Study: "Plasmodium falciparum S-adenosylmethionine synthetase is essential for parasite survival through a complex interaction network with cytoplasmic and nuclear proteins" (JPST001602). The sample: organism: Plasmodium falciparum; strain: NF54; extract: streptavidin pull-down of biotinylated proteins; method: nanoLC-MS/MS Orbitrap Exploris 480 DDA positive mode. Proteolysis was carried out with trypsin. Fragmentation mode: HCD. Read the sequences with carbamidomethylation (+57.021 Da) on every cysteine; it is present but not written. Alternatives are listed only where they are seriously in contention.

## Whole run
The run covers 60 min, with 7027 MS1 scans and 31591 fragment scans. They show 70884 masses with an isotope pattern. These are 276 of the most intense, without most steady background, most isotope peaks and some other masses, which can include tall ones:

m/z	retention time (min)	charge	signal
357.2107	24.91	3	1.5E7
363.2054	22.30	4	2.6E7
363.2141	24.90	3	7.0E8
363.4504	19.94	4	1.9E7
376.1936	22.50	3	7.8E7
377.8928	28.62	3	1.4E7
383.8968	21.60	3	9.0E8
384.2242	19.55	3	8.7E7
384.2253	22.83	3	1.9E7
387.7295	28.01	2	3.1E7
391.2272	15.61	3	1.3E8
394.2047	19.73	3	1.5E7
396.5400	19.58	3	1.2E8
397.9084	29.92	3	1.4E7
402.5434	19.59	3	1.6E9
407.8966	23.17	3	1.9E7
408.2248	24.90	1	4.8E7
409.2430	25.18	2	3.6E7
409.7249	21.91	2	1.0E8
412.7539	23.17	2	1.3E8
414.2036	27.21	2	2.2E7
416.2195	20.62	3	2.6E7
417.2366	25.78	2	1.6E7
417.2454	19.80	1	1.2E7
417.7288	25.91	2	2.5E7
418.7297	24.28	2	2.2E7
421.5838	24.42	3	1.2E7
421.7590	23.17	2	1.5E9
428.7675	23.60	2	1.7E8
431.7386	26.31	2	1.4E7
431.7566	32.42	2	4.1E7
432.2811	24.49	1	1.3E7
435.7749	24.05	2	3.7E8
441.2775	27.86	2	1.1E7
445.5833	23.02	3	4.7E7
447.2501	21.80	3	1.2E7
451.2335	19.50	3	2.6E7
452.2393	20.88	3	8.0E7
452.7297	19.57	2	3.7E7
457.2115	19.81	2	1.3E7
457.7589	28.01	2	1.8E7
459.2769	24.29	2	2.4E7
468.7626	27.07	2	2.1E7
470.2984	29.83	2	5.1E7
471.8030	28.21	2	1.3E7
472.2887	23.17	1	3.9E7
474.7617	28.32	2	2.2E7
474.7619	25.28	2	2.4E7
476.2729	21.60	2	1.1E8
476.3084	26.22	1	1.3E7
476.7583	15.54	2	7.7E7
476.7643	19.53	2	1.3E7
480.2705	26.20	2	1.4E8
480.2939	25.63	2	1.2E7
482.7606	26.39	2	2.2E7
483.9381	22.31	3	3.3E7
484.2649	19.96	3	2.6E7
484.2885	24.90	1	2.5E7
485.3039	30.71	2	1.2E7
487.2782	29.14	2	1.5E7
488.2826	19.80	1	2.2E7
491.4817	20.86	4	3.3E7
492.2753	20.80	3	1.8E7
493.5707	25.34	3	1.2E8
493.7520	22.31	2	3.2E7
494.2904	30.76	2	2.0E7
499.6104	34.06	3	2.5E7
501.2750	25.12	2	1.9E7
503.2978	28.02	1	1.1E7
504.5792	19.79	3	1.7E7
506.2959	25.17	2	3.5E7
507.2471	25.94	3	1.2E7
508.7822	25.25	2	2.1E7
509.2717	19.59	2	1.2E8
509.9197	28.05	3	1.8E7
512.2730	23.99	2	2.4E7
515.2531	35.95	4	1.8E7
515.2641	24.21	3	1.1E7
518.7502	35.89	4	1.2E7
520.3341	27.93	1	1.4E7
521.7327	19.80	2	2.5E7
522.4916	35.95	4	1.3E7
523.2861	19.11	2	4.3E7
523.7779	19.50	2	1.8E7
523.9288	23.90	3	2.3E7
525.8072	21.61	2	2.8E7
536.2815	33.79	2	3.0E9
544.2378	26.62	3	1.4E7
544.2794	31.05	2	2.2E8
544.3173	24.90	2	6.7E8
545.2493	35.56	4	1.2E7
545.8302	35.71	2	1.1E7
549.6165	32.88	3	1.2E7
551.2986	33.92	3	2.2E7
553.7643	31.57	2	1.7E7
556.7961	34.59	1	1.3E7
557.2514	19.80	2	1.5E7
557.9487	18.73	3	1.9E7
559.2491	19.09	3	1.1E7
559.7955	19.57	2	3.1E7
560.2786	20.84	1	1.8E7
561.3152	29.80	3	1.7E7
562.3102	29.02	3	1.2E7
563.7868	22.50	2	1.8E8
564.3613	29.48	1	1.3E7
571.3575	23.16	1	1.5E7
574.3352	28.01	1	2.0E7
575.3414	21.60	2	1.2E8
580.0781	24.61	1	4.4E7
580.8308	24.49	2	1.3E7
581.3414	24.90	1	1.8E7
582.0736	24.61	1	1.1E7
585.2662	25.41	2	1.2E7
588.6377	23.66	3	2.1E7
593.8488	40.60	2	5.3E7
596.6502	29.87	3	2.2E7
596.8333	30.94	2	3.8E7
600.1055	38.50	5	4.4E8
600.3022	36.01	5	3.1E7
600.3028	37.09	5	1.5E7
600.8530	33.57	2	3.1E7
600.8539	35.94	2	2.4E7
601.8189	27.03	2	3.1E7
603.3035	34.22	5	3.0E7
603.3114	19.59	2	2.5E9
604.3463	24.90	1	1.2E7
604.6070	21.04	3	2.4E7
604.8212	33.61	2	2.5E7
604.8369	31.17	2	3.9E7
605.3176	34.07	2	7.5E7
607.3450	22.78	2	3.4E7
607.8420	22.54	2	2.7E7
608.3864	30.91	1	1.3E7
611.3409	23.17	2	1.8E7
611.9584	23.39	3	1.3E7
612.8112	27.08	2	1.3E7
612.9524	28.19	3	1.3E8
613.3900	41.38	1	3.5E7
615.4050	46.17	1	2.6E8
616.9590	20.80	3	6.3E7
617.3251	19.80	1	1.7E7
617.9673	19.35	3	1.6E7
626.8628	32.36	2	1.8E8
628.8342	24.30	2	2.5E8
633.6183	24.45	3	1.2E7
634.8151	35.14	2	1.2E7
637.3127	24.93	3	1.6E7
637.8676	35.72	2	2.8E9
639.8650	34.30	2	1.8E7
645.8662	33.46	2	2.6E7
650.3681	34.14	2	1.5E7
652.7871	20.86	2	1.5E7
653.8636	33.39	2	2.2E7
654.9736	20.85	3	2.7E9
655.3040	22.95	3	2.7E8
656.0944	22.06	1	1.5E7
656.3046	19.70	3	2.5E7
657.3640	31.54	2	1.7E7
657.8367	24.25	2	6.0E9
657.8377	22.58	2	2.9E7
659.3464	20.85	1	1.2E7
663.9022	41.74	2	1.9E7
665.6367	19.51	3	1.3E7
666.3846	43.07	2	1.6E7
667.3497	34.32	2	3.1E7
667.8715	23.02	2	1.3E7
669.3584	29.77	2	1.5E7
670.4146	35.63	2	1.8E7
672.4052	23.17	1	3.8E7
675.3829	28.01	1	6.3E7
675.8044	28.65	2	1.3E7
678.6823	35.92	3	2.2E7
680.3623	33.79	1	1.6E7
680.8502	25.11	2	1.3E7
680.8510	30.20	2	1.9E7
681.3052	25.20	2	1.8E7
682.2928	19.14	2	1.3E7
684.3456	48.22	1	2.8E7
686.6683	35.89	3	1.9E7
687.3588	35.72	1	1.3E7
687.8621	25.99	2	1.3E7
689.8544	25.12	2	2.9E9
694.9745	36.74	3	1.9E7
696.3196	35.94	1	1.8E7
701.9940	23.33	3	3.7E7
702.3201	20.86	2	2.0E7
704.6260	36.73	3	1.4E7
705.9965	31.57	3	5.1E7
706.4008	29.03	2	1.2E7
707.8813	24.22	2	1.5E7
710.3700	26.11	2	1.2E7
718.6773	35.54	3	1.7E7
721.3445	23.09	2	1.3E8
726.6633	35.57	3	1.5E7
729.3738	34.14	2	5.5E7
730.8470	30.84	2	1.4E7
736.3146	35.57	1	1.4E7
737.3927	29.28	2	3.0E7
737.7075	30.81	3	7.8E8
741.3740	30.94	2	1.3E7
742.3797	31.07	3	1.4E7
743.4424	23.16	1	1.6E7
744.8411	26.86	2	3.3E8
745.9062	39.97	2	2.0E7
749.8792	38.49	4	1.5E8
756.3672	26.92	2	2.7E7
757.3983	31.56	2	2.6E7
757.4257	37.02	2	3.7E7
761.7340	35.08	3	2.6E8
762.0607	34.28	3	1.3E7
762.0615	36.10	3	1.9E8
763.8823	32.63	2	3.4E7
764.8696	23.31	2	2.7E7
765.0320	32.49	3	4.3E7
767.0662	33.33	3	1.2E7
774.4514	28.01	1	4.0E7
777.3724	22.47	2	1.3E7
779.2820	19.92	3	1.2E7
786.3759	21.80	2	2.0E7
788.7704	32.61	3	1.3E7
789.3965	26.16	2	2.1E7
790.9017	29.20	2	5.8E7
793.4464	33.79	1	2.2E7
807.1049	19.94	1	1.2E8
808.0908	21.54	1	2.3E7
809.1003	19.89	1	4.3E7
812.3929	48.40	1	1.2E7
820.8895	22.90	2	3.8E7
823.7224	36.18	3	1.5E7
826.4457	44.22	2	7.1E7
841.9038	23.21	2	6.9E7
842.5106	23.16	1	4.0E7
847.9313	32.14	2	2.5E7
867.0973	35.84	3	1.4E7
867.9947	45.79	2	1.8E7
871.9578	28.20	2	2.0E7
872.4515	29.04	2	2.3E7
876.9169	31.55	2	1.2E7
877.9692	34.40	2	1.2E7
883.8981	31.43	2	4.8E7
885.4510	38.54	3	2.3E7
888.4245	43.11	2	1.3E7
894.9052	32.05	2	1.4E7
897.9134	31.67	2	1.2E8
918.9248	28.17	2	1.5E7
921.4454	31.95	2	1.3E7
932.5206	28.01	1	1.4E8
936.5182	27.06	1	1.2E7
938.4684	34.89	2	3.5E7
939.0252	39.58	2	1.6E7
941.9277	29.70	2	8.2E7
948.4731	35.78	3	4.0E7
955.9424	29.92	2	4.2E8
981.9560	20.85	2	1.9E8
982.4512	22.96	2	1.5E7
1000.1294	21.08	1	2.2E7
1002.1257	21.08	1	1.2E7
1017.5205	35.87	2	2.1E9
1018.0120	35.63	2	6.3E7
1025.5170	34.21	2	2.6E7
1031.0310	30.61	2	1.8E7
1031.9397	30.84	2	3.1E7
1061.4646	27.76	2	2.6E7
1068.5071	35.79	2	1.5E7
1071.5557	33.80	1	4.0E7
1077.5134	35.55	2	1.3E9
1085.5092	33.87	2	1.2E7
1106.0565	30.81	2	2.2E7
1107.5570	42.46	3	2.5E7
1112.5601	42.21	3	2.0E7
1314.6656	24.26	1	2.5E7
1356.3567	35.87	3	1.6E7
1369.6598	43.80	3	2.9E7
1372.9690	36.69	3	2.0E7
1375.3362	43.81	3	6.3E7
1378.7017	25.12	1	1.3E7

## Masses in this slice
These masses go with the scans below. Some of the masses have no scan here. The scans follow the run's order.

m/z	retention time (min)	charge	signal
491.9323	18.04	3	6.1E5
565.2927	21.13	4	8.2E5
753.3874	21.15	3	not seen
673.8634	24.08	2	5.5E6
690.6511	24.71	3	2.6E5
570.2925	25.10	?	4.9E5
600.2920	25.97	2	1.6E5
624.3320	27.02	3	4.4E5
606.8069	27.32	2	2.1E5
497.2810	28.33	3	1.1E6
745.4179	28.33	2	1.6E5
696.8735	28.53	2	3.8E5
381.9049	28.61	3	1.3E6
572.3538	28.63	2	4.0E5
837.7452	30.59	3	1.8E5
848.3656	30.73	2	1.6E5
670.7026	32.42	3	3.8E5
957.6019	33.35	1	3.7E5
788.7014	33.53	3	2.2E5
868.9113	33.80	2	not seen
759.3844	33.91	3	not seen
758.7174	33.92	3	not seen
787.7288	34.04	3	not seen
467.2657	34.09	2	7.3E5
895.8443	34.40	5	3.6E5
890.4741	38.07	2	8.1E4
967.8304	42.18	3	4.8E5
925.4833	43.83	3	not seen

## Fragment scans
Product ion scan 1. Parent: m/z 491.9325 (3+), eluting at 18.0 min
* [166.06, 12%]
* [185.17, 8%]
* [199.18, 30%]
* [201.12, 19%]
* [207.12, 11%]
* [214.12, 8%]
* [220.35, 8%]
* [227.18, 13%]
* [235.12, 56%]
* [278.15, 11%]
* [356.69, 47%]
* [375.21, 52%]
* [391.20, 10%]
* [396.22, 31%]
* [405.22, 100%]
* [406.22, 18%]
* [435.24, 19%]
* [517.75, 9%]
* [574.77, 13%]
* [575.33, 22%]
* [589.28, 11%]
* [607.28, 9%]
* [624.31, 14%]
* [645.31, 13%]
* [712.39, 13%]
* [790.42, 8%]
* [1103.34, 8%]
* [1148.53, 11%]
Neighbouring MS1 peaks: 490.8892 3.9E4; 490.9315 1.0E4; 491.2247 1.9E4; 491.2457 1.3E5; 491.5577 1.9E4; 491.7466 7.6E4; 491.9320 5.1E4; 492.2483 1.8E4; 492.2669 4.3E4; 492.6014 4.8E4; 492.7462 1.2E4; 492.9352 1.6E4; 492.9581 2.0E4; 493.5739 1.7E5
Explained peaks: -
Likeliest peptide: unknown

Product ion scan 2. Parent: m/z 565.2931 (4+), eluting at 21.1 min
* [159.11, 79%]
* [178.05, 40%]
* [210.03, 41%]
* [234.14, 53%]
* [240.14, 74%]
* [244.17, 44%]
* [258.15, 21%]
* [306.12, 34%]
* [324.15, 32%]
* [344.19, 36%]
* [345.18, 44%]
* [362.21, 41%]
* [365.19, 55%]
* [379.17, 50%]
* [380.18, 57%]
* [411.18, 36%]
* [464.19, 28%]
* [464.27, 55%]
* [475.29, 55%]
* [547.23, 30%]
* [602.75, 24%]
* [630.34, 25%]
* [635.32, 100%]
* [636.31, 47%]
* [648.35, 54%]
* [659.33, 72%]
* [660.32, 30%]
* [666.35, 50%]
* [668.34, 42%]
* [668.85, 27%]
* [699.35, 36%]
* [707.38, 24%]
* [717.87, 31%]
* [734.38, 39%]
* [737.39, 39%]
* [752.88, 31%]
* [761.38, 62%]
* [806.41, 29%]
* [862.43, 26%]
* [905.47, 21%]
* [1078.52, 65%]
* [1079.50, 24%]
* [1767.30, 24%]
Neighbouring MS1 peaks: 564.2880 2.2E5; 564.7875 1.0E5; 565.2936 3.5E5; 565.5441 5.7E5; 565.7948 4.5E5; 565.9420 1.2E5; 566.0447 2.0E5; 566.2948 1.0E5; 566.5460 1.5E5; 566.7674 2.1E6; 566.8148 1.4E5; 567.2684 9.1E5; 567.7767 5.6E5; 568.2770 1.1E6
Explained peaks: y2 (234.14); y3 (362.21); y4 (475.29); y5 (635.32); y6 (734.38); y7 (862.43); y9 (1078.52); y11^2 (668.34); y12^2 (717.87); y13^2 (761.38); b4 (365.19); b5 (464.27); b7 (666.35); b8 (737.39); y3-H2O (344.19); y3-NH3 (345.18); y11-H2O^2 (659.33); y13-NH3^2 (752.88); b7-H2O (648.35); b9-H2O (806.41); b10-H2O (905.47); int. EK-H2O (240.14); int. EK (258.15)
Likeliest peptide: AGVHVTTASVEKSEQVCLQSK
Chance of being right: 99%

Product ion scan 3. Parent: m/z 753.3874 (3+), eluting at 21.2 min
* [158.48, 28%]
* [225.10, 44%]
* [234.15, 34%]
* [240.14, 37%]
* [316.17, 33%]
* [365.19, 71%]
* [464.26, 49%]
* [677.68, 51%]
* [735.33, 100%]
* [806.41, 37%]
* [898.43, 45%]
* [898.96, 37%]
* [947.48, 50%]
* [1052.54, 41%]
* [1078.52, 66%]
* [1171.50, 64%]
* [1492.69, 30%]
The same neutral mass as scan 2, in a different charge state and at about the same time. The peaks in common include scan 2's b4, b5, y2 and y9.
Explained peaks: y2 (234.15); y9 (1078.52); y17^2 (947.48); y18^3 (677.68); b4 (365.19); b5 (464.26); b11 (1052.54); b9-H2O (806.41)
Likeliest peptide: AGVHVTTASVEKSEQVCLQSK
Chance of being right: 90%

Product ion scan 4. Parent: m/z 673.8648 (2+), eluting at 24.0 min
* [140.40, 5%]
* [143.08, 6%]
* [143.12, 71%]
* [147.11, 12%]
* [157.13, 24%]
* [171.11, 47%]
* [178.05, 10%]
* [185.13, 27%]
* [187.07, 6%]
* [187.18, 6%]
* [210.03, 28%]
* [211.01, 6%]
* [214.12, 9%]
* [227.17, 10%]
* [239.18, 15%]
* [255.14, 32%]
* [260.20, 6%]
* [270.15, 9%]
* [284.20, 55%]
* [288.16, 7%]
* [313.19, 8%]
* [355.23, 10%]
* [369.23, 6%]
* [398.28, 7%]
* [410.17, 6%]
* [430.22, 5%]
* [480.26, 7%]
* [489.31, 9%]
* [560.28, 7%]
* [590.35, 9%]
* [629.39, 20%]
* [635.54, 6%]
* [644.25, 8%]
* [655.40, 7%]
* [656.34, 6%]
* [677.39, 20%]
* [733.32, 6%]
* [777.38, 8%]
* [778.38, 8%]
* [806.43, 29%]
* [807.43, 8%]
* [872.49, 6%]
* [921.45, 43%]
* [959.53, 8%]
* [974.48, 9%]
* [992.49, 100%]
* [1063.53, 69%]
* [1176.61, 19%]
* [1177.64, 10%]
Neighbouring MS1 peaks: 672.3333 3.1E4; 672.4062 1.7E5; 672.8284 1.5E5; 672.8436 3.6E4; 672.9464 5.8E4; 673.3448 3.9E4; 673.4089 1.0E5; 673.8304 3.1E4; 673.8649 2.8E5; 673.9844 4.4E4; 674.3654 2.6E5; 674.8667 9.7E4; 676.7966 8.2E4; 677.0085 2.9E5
Explained peaks: y1 (147.11); y2 (260.20); y4 (489.31); y5 (590.35); y6 (677.39); y7 (806.43); y8 (921.45); y9 (992.49); y10 (1063.53); y11 (1176.61); b2 (171.11); b3 (284.20); b4 (355.23); y9-H2O (974.48); a2 (143.12); int. AA (143.08); int. LA-CO (157.13); int. LA (185.13); int. AD (187.07); int. IL (227.17)
Likeliest peptide: GILAADESTQTIK
Chance of being right: 99%

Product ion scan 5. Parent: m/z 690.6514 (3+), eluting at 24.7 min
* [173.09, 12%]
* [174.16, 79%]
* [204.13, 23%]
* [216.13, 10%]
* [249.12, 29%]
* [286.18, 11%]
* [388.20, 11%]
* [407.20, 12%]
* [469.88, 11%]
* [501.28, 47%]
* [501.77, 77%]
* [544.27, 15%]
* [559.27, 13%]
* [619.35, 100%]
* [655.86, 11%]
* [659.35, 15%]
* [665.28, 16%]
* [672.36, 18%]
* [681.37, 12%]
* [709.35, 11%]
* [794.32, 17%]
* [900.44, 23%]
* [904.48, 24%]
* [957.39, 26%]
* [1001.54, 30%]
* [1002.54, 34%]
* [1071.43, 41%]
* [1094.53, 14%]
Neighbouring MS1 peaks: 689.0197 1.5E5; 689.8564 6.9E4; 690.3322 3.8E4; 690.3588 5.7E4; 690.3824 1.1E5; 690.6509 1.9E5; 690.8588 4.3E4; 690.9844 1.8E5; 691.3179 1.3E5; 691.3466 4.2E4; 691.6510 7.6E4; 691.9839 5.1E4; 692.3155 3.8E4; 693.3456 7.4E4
Explained peaks: y3 (407.20); y5 (665.28); y6 (794.32); y7 (957.39); y8 (1071.43); b2 (216.13); b5 (559.27); b6 (672.36); b8 (900.44)
Likeliest peptide: SKDLDINNVNYEEEMEK
Chance of being right: 99%

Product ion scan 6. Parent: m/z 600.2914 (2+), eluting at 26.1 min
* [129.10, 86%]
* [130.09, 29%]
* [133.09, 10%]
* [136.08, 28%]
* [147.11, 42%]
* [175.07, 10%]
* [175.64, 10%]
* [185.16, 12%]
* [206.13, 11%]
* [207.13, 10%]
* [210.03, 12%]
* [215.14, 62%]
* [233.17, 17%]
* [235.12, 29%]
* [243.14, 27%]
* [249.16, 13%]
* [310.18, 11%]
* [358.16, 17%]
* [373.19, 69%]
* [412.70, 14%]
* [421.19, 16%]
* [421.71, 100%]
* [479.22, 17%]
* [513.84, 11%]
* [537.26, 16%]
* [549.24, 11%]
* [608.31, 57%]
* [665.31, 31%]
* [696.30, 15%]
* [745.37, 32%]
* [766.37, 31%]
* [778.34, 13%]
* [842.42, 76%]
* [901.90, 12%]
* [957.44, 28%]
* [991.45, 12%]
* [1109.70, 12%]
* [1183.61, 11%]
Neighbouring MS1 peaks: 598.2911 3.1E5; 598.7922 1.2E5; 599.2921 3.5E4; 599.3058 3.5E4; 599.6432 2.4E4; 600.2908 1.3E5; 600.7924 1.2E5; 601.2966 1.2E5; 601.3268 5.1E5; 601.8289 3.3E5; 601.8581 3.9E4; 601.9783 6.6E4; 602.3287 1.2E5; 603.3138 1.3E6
Explained peaks: y1 (147.11); y5 (537.26); y6 (608.31); y7 (745.37); y7^2 (373.19); y8 (842.42); y8^2 (421.71); y9 (957.44); y9^2 (479.22); b2 (243.14); b3 (358.16); b7 (778.34); y1-H2O (129.10); y1-NH3 (130.09); y8-H2O^2 (412.70); a2 (215.14); int. PH-CO (207.13); int. PH (235.12)
Likeliest peptide: LEDPHADAGFK
Chance of being right: 99%

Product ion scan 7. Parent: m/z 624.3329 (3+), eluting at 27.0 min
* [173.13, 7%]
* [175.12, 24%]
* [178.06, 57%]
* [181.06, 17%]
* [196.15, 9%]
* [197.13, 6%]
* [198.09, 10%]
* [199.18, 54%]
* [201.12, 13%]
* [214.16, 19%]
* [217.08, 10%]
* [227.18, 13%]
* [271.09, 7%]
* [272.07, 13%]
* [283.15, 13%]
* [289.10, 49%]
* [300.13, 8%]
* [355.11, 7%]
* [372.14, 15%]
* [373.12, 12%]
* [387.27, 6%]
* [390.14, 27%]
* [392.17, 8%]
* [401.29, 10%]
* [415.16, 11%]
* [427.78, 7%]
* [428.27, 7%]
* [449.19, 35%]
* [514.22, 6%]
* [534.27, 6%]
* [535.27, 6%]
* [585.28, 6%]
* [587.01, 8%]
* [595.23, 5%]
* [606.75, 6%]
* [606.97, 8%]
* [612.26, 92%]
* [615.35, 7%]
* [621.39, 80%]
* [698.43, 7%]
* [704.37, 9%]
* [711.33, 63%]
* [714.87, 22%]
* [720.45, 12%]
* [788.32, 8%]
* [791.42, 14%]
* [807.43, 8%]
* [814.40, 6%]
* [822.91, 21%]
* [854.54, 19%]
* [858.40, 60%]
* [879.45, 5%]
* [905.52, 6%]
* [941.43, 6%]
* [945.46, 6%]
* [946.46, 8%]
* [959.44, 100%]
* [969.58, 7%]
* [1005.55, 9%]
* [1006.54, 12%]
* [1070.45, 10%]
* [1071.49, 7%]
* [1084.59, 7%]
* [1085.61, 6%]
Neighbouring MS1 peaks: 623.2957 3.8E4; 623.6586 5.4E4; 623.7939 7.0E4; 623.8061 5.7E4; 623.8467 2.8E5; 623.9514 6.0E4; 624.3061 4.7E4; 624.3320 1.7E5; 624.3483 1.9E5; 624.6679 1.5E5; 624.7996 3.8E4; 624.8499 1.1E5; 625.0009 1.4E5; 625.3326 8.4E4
Explained peaks: y1 (175.12); y3 (401.29); y7 (854.54); y7^2 (427.78); y8 (969.58); y9 (1084.59); y12^2 (714.87); y14^2 (822.91); y15^2 (879.45); b2 (227.18); y14-NH3^2 (814.40); a2 (199.18)
Likeliest peptide: LLSETNEDDPEKVIIR
Chance of being right: 99%

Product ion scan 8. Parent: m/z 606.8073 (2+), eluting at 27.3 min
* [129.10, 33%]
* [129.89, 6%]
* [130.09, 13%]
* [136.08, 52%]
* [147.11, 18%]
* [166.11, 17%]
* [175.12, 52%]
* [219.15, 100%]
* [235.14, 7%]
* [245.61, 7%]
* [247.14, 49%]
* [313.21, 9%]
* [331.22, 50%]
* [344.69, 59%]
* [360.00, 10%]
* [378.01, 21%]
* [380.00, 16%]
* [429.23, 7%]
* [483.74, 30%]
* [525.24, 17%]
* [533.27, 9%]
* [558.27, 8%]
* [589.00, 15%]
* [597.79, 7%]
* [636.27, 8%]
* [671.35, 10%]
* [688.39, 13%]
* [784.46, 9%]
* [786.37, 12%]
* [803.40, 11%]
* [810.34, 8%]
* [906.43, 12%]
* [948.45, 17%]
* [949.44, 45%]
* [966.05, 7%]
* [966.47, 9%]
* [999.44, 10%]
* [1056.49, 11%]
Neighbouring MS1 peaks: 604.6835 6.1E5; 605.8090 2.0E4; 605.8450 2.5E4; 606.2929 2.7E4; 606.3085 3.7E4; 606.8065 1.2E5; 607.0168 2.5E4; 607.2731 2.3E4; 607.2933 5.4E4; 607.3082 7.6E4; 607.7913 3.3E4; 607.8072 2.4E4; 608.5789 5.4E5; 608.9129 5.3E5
Explained peaks: y1 (175.12); y2 (331.22); y5^2 (344.69); y6 (803.40); y7 (966.47); y7^2 (483.74); y8^2 (533.27); b2 (247.14); b4 (525.24); y2-H2O (313.21); y3-NH3 (429.23); y5-NH3 (671.35); y6-NH3 (786.37); y7-H2O (948.45); y7-NH3 (949.44); a2 (219.15); immonium Y (136.08)
Likeliest peptide: FVYDIEDRR
Chance of being right: 99%

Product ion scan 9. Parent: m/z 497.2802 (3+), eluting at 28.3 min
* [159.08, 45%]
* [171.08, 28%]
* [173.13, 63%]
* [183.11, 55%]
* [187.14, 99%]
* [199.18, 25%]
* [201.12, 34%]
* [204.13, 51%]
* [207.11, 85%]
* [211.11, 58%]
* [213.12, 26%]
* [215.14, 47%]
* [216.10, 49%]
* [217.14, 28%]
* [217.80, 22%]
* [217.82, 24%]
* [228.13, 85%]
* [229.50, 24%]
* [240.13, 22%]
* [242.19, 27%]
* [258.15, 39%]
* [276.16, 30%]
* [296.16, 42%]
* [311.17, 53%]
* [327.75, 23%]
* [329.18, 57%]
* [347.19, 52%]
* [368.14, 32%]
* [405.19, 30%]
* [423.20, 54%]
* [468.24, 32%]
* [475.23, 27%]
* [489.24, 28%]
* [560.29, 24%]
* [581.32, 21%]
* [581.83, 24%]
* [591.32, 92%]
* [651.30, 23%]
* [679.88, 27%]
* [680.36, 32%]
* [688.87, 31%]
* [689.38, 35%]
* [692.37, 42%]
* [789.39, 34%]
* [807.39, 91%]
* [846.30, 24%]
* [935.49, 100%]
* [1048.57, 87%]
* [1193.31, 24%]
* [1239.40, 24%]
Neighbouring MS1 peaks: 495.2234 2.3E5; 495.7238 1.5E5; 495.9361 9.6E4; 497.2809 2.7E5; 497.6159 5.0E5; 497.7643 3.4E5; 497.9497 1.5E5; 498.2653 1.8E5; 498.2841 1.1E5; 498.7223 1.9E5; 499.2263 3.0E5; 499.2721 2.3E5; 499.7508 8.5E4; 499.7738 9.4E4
Explained peaks: y2 (276.16); y3 (347.19); y5 (591.32); y5^2 (296.16); y6 (692.37); y7 (807.39); y8 (935.49); y8^2 (468.24); y9 (1048.57); y10^2 (581.32); y12^2 (688.87); b2 (228.13); b3 (329.18); y2-H2O (258.15); y7-H2O (789.39); y12-H2O^2 (679.88); y12-NH3^2 (680.36); b2-NH3 (211.11); b3-H2O (311.17); int. TL-CO (187.14); int. TL (215.14); int. NT (216.10); int. IK (242.19); y10^2 13C (581.83); y12^2 13C (689.38)
Likeliest peptide: LNTLIKDTPFAEK
Chance of being right: 99%

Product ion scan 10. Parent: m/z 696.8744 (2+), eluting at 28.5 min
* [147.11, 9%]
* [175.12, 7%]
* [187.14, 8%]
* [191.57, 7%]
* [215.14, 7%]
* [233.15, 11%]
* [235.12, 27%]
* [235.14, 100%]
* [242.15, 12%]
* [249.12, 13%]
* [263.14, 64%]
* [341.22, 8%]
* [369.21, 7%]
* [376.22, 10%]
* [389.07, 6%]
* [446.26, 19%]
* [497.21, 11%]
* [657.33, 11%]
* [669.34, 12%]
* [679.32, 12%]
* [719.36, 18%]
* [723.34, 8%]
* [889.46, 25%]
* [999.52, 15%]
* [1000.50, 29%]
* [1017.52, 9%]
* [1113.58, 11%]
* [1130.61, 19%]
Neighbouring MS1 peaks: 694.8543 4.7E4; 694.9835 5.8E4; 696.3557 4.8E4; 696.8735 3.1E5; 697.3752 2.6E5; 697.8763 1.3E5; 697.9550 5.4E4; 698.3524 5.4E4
Explained peaks: y2 (233.15); y6 (719.36); y8 (889.46); y9 (1017.52); y10 (1130.61); b2 (263.14); b3 (376.22); y2-H2O (215.14); y9-H2O (999.52); y9-NH3 (1000.50); y10-NH3 (1113.58); a2 (235.14); int. LQ (242.15); int. VLQ (341.22)
Likeliest peptide: YVLQGIKENDTI
Chance of being right: 90%

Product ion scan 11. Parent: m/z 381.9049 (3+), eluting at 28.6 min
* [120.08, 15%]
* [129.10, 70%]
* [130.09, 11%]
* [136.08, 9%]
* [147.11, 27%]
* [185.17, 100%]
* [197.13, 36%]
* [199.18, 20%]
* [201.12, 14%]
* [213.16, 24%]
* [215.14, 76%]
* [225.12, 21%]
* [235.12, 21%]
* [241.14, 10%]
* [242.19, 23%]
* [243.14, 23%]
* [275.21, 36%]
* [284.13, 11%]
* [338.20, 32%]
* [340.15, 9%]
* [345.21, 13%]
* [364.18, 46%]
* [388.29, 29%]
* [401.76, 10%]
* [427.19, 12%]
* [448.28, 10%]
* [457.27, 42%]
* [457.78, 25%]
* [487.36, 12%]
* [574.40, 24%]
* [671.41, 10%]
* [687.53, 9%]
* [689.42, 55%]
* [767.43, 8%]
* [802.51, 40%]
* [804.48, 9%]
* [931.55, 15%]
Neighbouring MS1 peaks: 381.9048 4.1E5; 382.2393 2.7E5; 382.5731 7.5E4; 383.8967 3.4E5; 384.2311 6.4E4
Explained peaks: y1 (147.11); y2 (275.21); y3 (388.29); y5 (574.40); y6 (689.42); y6^2 (345.21); y7 (802.51); y7^2 (401.76); y8 (931.55); b2 (213.16); y1-H2O (129.10); y1-NH3 (130.09); y6-H2O (671.41); y8-H2O^2 (457.27); a2 (185.17); int. IE-CO (215.14); int. IE-H2O (225.12); int. LK (242.19); int. IE (243.14)
Likeliest peptide: VIELDSVLKK
Chance of being right: 99%

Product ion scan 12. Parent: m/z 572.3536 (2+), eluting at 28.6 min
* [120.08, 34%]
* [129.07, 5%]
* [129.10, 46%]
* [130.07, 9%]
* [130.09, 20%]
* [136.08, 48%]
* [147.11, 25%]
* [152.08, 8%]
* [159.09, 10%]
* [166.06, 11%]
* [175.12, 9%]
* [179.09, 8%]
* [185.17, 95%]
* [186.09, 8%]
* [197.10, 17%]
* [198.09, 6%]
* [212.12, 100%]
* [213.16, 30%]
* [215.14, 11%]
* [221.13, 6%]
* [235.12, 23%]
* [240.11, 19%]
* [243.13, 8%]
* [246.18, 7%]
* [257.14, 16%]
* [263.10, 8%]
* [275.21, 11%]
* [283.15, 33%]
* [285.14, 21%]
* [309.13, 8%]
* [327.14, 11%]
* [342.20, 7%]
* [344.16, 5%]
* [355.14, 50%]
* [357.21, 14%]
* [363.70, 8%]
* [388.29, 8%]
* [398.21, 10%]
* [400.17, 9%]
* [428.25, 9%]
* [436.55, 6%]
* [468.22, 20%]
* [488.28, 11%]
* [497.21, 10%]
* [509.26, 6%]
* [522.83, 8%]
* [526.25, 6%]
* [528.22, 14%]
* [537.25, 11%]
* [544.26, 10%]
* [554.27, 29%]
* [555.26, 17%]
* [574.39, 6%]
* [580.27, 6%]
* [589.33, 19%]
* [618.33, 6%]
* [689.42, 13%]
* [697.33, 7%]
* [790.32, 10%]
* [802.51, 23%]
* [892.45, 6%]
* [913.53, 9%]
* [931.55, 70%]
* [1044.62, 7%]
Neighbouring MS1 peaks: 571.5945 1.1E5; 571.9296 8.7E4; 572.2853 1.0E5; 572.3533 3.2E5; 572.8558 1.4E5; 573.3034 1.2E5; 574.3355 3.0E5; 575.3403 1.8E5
Same neutral mass as scan 11, at another charge and at about the same time. Shared peaks include scan 11's b2, y1, y2, y3, y5, y6, y7 and y8.
Explained peaks: y1 (147.11); y2 (275.21); y3 (388.29); y5 (574.39); y6 (689.42); y7 (802.51); y8 (931.55); y9 (1044.62); y9^2 (522.83); b2 (213.16); b3 (342.20); y1-H2O (129.10); y1-NH3 (130.09); y8-H2O (913.53); a2 (185.17)
Likeliest peptide: VIELDSVLKK
Chance of being right: 99%

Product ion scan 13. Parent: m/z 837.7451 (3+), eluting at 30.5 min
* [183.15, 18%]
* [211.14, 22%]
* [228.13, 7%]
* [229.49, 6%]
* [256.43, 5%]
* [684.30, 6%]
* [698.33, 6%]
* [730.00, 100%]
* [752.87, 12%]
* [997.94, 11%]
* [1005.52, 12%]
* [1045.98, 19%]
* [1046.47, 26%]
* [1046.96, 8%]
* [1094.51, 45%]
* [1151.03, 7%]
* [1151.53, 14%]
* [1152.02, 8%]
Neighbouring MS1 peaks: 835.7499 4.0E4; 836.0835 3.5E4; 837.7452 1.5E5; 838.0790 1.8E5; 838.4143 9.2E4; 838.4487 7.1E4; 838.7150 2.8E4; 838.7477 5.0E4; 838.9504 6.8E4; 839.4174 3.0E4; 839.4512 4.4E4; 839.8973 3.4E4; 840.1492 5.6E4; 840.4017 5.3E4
Explained peaks: y14^2 (752.87); y19^2 (1045.98); y20^2 (1094.51); y20^3 (730.00); y21^2 (1151.03); b2 (211.14); a2 (183.15); int. PPSWTD (684.30); y19^2 13C (1046.47); y21^2 13C (1151.53)
Likeliest peptide: IPLPPSWTDNPRDSGEGDTTSLR
Chance of being right: 60%

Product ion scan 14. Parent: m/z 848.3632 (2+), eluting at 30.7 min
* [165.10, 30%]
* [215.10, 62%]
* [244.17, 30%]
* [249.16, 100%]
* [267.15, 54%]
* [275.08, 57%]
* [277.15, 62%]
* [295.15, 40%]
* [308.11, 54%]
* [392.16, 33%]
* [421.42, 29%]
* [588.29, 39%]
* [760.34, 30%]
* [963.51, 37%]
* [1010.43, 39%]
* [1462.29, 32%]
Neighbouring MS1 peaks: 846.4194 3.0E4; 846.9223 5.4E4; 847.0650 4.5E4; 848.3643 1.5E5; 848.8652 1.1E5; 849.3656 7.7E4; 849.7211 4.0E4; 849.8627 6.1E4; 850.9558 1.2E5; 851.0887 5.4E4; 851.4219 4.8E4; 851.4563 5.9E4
Explained peaks: y3 (392.16); b2 (277.15); b8 (1010.43); y2-NH3 (215.10); a2 (249.16); int. FF-CO (267.15); int. NC (275.08); int. FF (295.15); int. CF (308.11)
Likeliest peptide: LYTKDDNCFFCNV
Chance of being right: 90%

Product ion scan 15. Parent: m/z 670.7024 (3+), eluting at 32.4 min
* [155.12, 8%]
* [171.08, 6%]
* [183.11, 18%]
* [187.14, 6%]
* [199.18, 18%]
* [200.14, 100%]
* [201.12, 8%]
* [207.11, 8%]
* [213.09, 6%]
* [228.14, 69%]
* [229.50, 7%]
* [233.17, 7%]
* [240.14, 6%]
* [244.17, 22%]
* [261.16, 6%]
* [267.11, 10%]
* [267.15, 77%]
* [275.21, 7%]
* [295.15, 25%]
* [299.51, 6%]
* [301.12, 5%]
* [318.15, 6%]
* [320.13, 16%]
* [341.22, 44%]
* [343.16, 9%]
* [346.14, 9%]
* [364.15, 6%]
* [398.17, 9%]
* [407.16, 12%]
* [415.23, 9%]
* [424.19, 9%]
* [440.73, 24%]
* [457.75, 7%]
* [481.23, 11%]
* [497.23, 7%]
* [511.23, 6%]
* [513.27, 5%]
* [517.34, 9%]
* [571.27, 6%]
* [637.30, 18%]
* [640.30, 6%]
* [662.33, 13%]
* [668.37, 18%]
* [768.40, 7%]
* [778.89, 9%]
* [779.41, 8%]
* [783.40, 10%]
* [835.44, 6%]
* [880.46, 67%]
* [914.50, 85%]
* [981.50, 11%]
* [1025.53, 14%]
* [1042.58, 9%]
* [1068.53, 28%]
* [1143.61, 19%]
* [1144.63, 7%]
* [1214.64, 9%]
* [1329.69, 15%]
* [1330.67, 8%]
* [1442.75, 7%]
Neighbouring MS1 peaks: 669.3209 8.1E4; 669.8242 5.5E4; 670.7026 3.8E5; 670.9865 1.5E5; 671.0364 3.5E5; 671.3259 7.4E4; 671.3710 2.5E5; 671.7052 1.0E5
Explained peaks: y2 (275.21); y4 (517.34); y8 (914.50); y8^2 (457.75); y10 (1143.61); y11 (1214.64); y12 (1329.69); y13 (1442.75); y14^2 (778.89); y15^2 (835.44); b2 (228.14); b3 (341.22); y9-NH3 (1025.53); y9-NH3^2 (513.27); a2 (200.14); int. NLD (343.16); int. PAND (398.17); int. PANDLE (640.30)
Likeliest peptide: NLLINLDATQPANDLEKK
Chance of being right: 99%

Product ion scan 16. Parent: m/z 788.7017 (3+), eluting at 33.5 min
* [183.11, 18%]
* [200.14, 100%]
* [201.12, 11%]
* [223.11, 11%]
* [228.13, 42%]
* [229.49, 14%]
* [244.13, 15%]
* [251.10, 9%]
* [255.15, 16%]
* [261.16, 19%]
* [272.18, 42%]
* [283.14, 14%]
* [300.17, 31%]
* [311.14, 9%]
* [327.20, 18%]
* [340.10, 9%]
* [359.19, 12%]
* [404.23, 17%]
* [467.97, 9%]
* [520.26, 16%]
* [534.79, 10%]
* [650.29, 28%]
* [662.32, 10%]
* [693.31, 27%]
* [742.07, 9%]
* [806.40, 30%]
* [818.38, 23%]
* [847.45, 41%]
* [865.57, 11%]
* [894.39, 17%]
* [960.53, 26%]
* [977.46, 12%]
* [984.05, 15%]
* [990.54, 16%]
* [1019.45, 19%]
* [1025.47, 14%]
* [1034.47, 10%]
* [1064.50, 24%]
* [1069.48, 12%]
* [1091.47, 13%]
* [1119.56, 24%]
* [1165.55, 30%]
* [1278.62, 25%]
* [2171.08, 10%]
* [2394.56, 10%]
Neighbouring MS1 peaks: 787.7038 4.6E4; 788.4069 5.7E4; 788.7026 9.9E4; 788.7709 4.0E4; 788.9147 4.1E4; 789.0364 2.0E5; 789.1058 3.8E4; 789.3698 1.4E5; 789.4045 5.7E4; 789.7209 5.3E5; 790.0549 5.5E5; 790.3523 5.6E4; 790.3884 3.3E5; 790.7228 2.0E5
Explained peaks: y2 (261.16); y4 (520.26); y8 (1025.47); y14^2 (894.39); y16^2 (1019.45); b2 (228.13); b3 (327.20); y2-NH3 (244.13); a2 (200.14)
Likeliest peptide: NLVSYFEENDKYINDMQNK
Chance of being right: 90%

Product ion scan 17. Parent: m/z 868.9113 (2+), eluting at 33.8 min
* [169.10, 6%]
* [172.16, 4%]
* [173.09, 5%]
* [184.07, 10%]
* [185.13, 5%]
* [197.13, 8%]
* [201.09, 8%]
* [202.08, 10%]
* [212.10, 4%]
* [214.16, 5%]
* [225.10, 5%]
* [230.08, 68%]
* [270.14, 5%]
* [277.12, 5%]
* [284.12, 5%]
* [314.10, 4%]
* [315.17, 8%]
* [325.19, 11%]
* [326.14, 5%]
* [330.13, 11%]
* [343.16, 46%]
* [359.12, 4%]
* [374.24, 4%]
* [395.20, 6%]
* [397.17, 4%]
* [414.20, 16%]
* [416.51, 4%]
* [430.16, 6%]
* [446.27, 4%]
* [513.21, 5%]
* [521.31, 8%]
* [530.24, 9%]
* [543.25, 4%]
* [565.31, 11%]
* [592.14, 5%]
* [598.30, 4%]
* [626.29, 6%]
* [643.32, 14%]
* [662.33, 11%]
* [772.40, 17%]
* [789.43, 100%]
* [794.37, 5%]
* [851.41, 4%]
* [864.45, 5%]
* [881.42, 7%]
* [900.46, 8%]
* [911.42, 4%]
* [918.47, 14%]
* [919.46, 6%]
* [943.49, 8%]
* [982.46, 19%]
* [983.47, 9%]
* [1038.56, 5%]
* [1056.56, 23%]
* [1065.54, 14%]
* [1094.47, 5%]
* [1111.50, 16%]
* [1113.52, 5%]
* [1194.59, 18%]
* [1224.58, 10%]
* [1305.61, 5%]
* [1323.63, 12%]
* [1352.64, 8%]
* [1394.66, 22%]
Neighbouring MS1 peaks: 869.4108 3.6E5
Explained peaks: y3 (374.24); y4 (521.31); y7 (789.43); y8 (918.47); y9 (1065.54); y10 (1194.59); y11 (1323.63); y11^2 (662.33); y12 (1394.66); b2 (230.08); b3 (343.16); b4 (414.20); y7-NH3 (772.40); y8-H2O (900.46); y11-H2O (1305.61); b3-NH3 (326.14); b4-NH3 (397.17); a2 (202.08); a3 (315.17); int. AE-CO (173.09); int. IA (185.13); int. AE (201.09); int. EF (277.12); int. EPG (284.12); int. AEE (330.13); int. PGNFN (530.24); int. PGNFNI (643.32)
Likeliest peptide: NDIAEEFEPGNFNIK
Chance of being right: 99%
Likely also present: KNLEEISEIPVQLETSNDGIGYR/3 at m/z 868.78, with y3 (395.20); y5 (565.31); y9 (982.46); b9 (1056.56); y10 (1111.50)

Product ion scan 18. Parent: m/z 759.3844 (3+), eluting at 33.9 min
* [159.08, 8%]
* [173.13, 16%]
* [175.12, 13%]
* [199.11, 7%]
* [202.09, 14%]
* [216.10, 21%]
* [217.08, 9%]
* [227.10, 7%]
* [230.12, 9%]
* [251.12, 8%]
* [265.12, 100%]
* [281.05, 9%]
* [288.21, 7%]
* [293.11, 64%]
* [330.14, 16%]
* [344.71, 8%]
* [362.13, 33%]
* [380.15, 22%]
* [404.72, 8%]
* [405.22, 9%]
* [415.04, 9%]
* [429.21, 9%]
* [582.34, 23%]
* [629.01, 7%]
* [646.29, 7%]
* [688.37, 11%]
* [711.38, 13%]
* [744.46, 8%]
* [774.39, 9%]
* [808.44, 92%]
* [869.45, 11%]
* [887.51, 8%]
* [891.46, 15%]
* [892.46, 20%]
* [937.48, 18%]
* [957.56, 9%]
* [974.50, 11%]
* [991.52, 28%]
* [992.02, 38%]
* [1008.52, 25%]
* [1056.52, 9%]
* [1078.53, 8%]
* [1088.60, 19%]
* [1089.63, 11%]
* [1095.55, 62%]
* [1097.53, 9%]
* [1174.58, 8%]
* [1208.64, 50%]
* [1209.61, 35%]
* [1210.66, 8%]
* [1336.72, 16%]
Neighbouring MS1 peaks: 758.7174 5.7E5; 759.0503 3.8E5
Explained peaks: y1 (175.12); y2 (288.21); y4 (582.34); y5 (711.38); y6 (808.44); y6^2 (404.72); y7 (937.48); y8 (1008.52); y9 (1095.55); y10 (1208.64); y11 (1336.72); y15^2 (891.46); y17^2 (991.52); b2 (293.11); b3 (380.15); y9-NH3 (1078.53); b3-H2O (362.13); a2 (265.12); int. SA (159.08); int. EP-CO (199.11); int. ES (217.08); int. EP (227.10); int. TQ (230.12); y6^2 13C (405.22); y17^2 13C (992.02)
Likeliest peptide: YESITDTQKLSAEPEFFIR as its M+2 isotope
Chance of being right: 99%

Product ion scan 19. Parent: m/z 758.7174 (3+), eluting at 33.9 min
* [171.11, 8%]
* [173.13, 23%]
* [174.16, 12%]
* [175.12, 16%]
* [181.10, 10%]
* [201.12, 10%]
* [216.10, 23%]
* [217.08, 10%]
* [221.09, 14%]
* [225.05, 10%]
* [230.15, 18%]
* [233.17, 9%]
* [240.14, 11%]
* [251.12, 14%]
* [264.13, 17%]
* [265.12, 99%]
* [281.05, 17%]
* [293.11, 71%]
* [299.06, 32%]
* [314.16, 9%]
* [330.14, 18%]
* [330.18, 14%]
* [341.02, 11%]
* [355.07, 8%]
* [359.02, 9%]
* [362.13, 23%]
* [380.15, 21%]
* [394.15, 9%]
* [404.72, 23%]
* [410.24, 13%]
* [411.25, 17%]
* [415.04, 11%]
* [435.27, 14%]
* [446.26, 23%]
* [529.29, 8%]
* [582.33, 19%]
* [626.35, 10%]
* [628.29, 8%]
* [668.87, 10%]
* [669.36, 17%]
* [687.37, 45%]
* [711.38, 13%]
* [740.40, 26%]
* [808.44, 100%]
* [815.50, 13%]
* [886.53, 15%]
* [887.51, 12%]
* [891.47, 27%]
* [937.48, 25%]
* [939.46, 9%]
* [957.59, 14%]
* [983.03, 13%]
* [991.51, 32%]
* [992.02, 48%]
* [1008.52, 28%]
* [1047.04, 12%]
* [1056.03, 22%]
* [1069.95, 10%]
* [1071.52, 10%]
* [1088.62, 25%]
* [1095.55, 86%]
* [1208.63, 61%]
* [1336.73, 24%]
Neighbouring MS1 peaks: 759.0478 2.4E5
Explained peaks: y1 (175.12); y3 (435.27); y4 (582.33); y5 (711.38); y6 (808.44); y6^2 (404.72); y7 (937.48); y8 (1008.52); y9 (1095.55); y10 (1208.63); y11 (1336.73); y11^2 (668.87); y15^2 (891.47); y17^2 (991.51); y18^2 (1056.03); b2 (293.11); b3 (380.15); y18-H2O^2 (1047.04); b3-H2O (362.13); a2 (265.12); int. SI-CO (173.13); int. SI (201.12); int. ES (217.08); y17^2 13C (992.02)
Likeliest peptide: YESITDTQKLSAEPEFFIR
Chance of being right: 99%

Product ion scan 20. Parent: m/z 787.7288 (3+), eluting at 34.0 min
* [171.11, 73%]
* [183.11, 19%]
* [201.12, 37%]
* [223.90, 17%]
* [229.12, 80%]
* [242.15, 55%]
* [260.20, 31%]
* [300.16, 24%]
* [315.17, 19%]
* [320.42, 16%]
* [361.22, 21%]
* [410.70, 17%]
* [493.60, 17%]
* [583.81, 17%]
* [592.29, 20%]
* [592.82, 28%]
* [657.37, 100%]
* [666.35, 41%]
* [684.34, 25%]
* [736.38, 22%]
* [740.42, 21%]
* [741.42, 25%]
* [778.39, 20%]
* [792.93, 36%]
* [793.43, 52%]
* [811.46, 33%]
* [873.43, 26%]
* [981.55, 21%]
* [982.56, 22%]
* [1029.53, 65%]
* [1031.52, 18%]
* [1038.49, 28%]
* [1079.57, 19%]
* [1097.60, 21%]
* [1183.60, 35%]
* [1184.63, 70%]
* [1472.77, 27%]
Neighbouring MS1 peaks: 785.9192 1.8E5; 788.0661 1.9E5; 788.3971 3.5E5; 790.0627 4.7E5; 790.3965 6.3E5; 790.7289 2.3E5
Explained peaks: y5 (657.37); y7 (873.43); y9 (1029.53); y13^2 (736.38); y14^2 (792.93); y18^2 (1031.52); b2 (229.12); b3 (300.16); y12-NH3^2 (684.34); a2 (201.12); int. LSN (315.17); y14^2 13C (793.43)
Likeliest peptide: IDASENFLSNLQGVTDPEQKR
Chance of being right: 90%

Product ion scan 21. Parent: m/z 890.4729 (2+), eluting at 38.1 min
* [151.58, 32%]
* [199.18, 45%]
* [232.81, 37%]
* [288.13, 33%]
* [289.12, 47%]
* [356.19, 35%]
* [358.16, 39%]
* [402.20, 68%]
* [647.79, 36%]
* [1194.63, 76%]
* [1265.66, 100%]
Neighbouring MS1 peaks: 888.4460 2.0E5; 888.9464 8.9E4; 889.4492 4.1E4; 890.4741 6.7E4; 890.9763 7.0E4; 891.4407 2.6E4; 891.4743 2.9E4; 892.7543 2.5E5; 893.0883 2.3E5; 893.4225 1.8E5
Explained peaks: y10 (1194.63); y11 (1265.66); b3 (289.12); b4 (402.20)
Likeliest peptide: SSNLIAGTELVQFCIK
Chance of being right: 90%

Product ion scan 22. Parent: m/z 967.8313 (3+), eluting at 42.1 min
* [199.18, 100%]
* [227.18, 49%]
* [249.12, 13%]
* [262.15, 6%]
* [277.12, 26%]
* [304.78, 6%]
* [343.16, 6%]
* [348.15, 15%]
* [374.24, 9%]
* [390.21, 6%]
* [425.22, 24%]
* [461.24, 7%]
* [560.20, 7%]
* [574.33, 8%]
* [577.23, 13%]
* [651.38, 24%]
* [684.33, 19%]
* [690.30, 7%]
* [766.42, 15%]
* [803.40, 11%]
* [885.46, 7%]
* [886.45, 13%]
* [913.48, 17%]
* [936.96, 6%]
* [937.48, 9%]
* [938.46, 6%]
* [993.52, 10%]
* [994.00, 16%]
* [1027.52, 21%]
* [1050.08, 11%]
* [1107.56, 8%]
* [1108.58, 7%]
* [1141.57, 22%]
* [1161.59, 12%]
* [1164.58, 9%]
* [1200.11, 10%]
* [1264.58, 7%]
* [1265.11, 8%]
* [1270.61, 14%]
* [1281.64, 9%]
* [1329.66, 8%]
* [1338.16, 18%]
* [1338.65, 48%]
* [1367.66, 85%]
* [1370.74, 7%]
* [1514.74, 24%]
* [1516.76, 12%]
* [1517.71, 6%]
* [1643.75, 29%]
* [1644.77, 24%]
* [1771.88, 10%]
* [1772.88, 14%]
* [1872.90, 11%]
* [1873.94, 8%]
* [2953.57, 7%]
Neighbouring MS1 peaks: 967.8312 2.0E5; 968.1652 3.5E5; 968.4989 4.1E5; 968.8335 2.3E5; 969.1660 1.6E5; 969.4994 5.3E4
Explained peaks: y2 (262.15); y3 (425.22); y5 (651.38); y6 (766.42); y7 (913.48); y8 (1027.52); y9 (1141.57); y10 (1270.61); y11 (1367.66); y11^2 (684.33); y12 (1514.74); y13 (1643.75); y14 (1771.88); y14^2 (886.45); y15 (1872.90); y15^2 (936.96); y16^2 (993.52); y18^2 (1107.56); y19^2 (1164.58); y20^2 (1200.11); y22^2 (1338.16); b2 (227.18); b3 (374.24); b5 (574.33); b7 (803.40); y22-NH3^2 (1329.66); b12-NH3 (1370.74); a2 (199.18); int. FE-CO (249.12); int. FE (277.12); int. NDI (343.16); y22^2 13C (1338.65); y14 13C (1772.88)
Likeliest peptide: IIFEANDILTKEFPENNFDLIYSR
Chance of being right: 99%

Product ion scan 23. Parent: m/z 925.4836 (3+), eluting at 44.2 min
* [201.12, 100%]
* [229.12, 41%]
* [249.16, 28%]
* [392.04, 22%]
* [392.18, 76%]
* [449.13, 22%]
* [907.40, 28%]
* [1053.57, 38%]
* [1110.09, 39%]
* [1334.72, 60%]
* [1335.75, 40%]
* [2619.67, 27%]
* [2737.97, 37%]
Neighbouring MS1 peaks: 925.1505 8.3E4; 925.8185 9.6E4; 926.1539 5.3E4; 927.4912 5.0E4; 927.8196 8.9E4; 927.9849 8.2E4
Explained peaks: y12 (1334.72); y20^2 (1053.57); y21^2 (1110.09); b2 (229.12); b3 (392.18); a2 (201.12)
Likeliest peptide: DIYYITGESINAVSNSPFLEALTKK as its M+1 isotope
Chance of being right: 60%

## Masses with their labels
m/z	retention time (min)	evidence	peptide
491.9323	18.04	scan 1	unknown
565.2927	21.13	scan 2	AGVHVTTASVEKSEQVCLQSK
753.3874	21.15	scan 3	AGVHVTTASVEKSEQVCLQSK
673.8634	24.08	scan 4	GILAADESTQTIK
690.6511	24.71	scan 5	SKDLDINNVNYEEEMEK
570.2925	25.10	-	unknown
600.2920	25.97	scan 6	LEDPHADAGFK
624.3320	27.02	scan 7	LLSETNEDDPEKVIIR
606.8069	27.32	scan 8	FVYDIEDRR
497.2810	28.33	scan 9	LNTLIKDTPFAEK
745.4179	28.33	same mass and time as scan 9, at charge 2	LNTLIKDTPFAEK
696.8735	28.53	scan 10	YVLQGIKENDTI
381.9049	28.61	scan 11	VIELDSVLKK
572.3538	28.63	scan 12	VIELDSVLKK
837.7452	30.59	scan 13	IPLPPSWTDNPRDSGEGDTTSLR (uncertain)
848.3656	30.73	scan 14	LYTKDDNCFFCNV
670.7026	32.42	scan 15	NLLINLDATQPANDLEKK
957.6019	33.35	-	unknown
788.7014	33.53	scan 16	NLVSYFEENDKYINDMQNK
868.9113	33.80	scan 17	NDIAEEFEPGNFNIK
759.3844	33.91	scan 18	YESITDTQKLSAEPEFFIR as its M+2 isotope
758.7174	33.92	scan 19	YESITDTQKLSAEPEFFIR
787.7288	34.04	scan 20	IDASENFLSNLQGVTDPEQKR
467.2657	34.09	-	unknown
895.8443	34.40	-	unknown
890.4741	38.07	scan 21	SSNLIAGTELVQFCIK
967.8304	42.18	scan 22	IIFEANDILTKEFPENNFDLIYSR
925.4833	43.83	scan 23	DIYYITGESINAVSNSPFLEALTKK as its M+1 isotope (uncertain)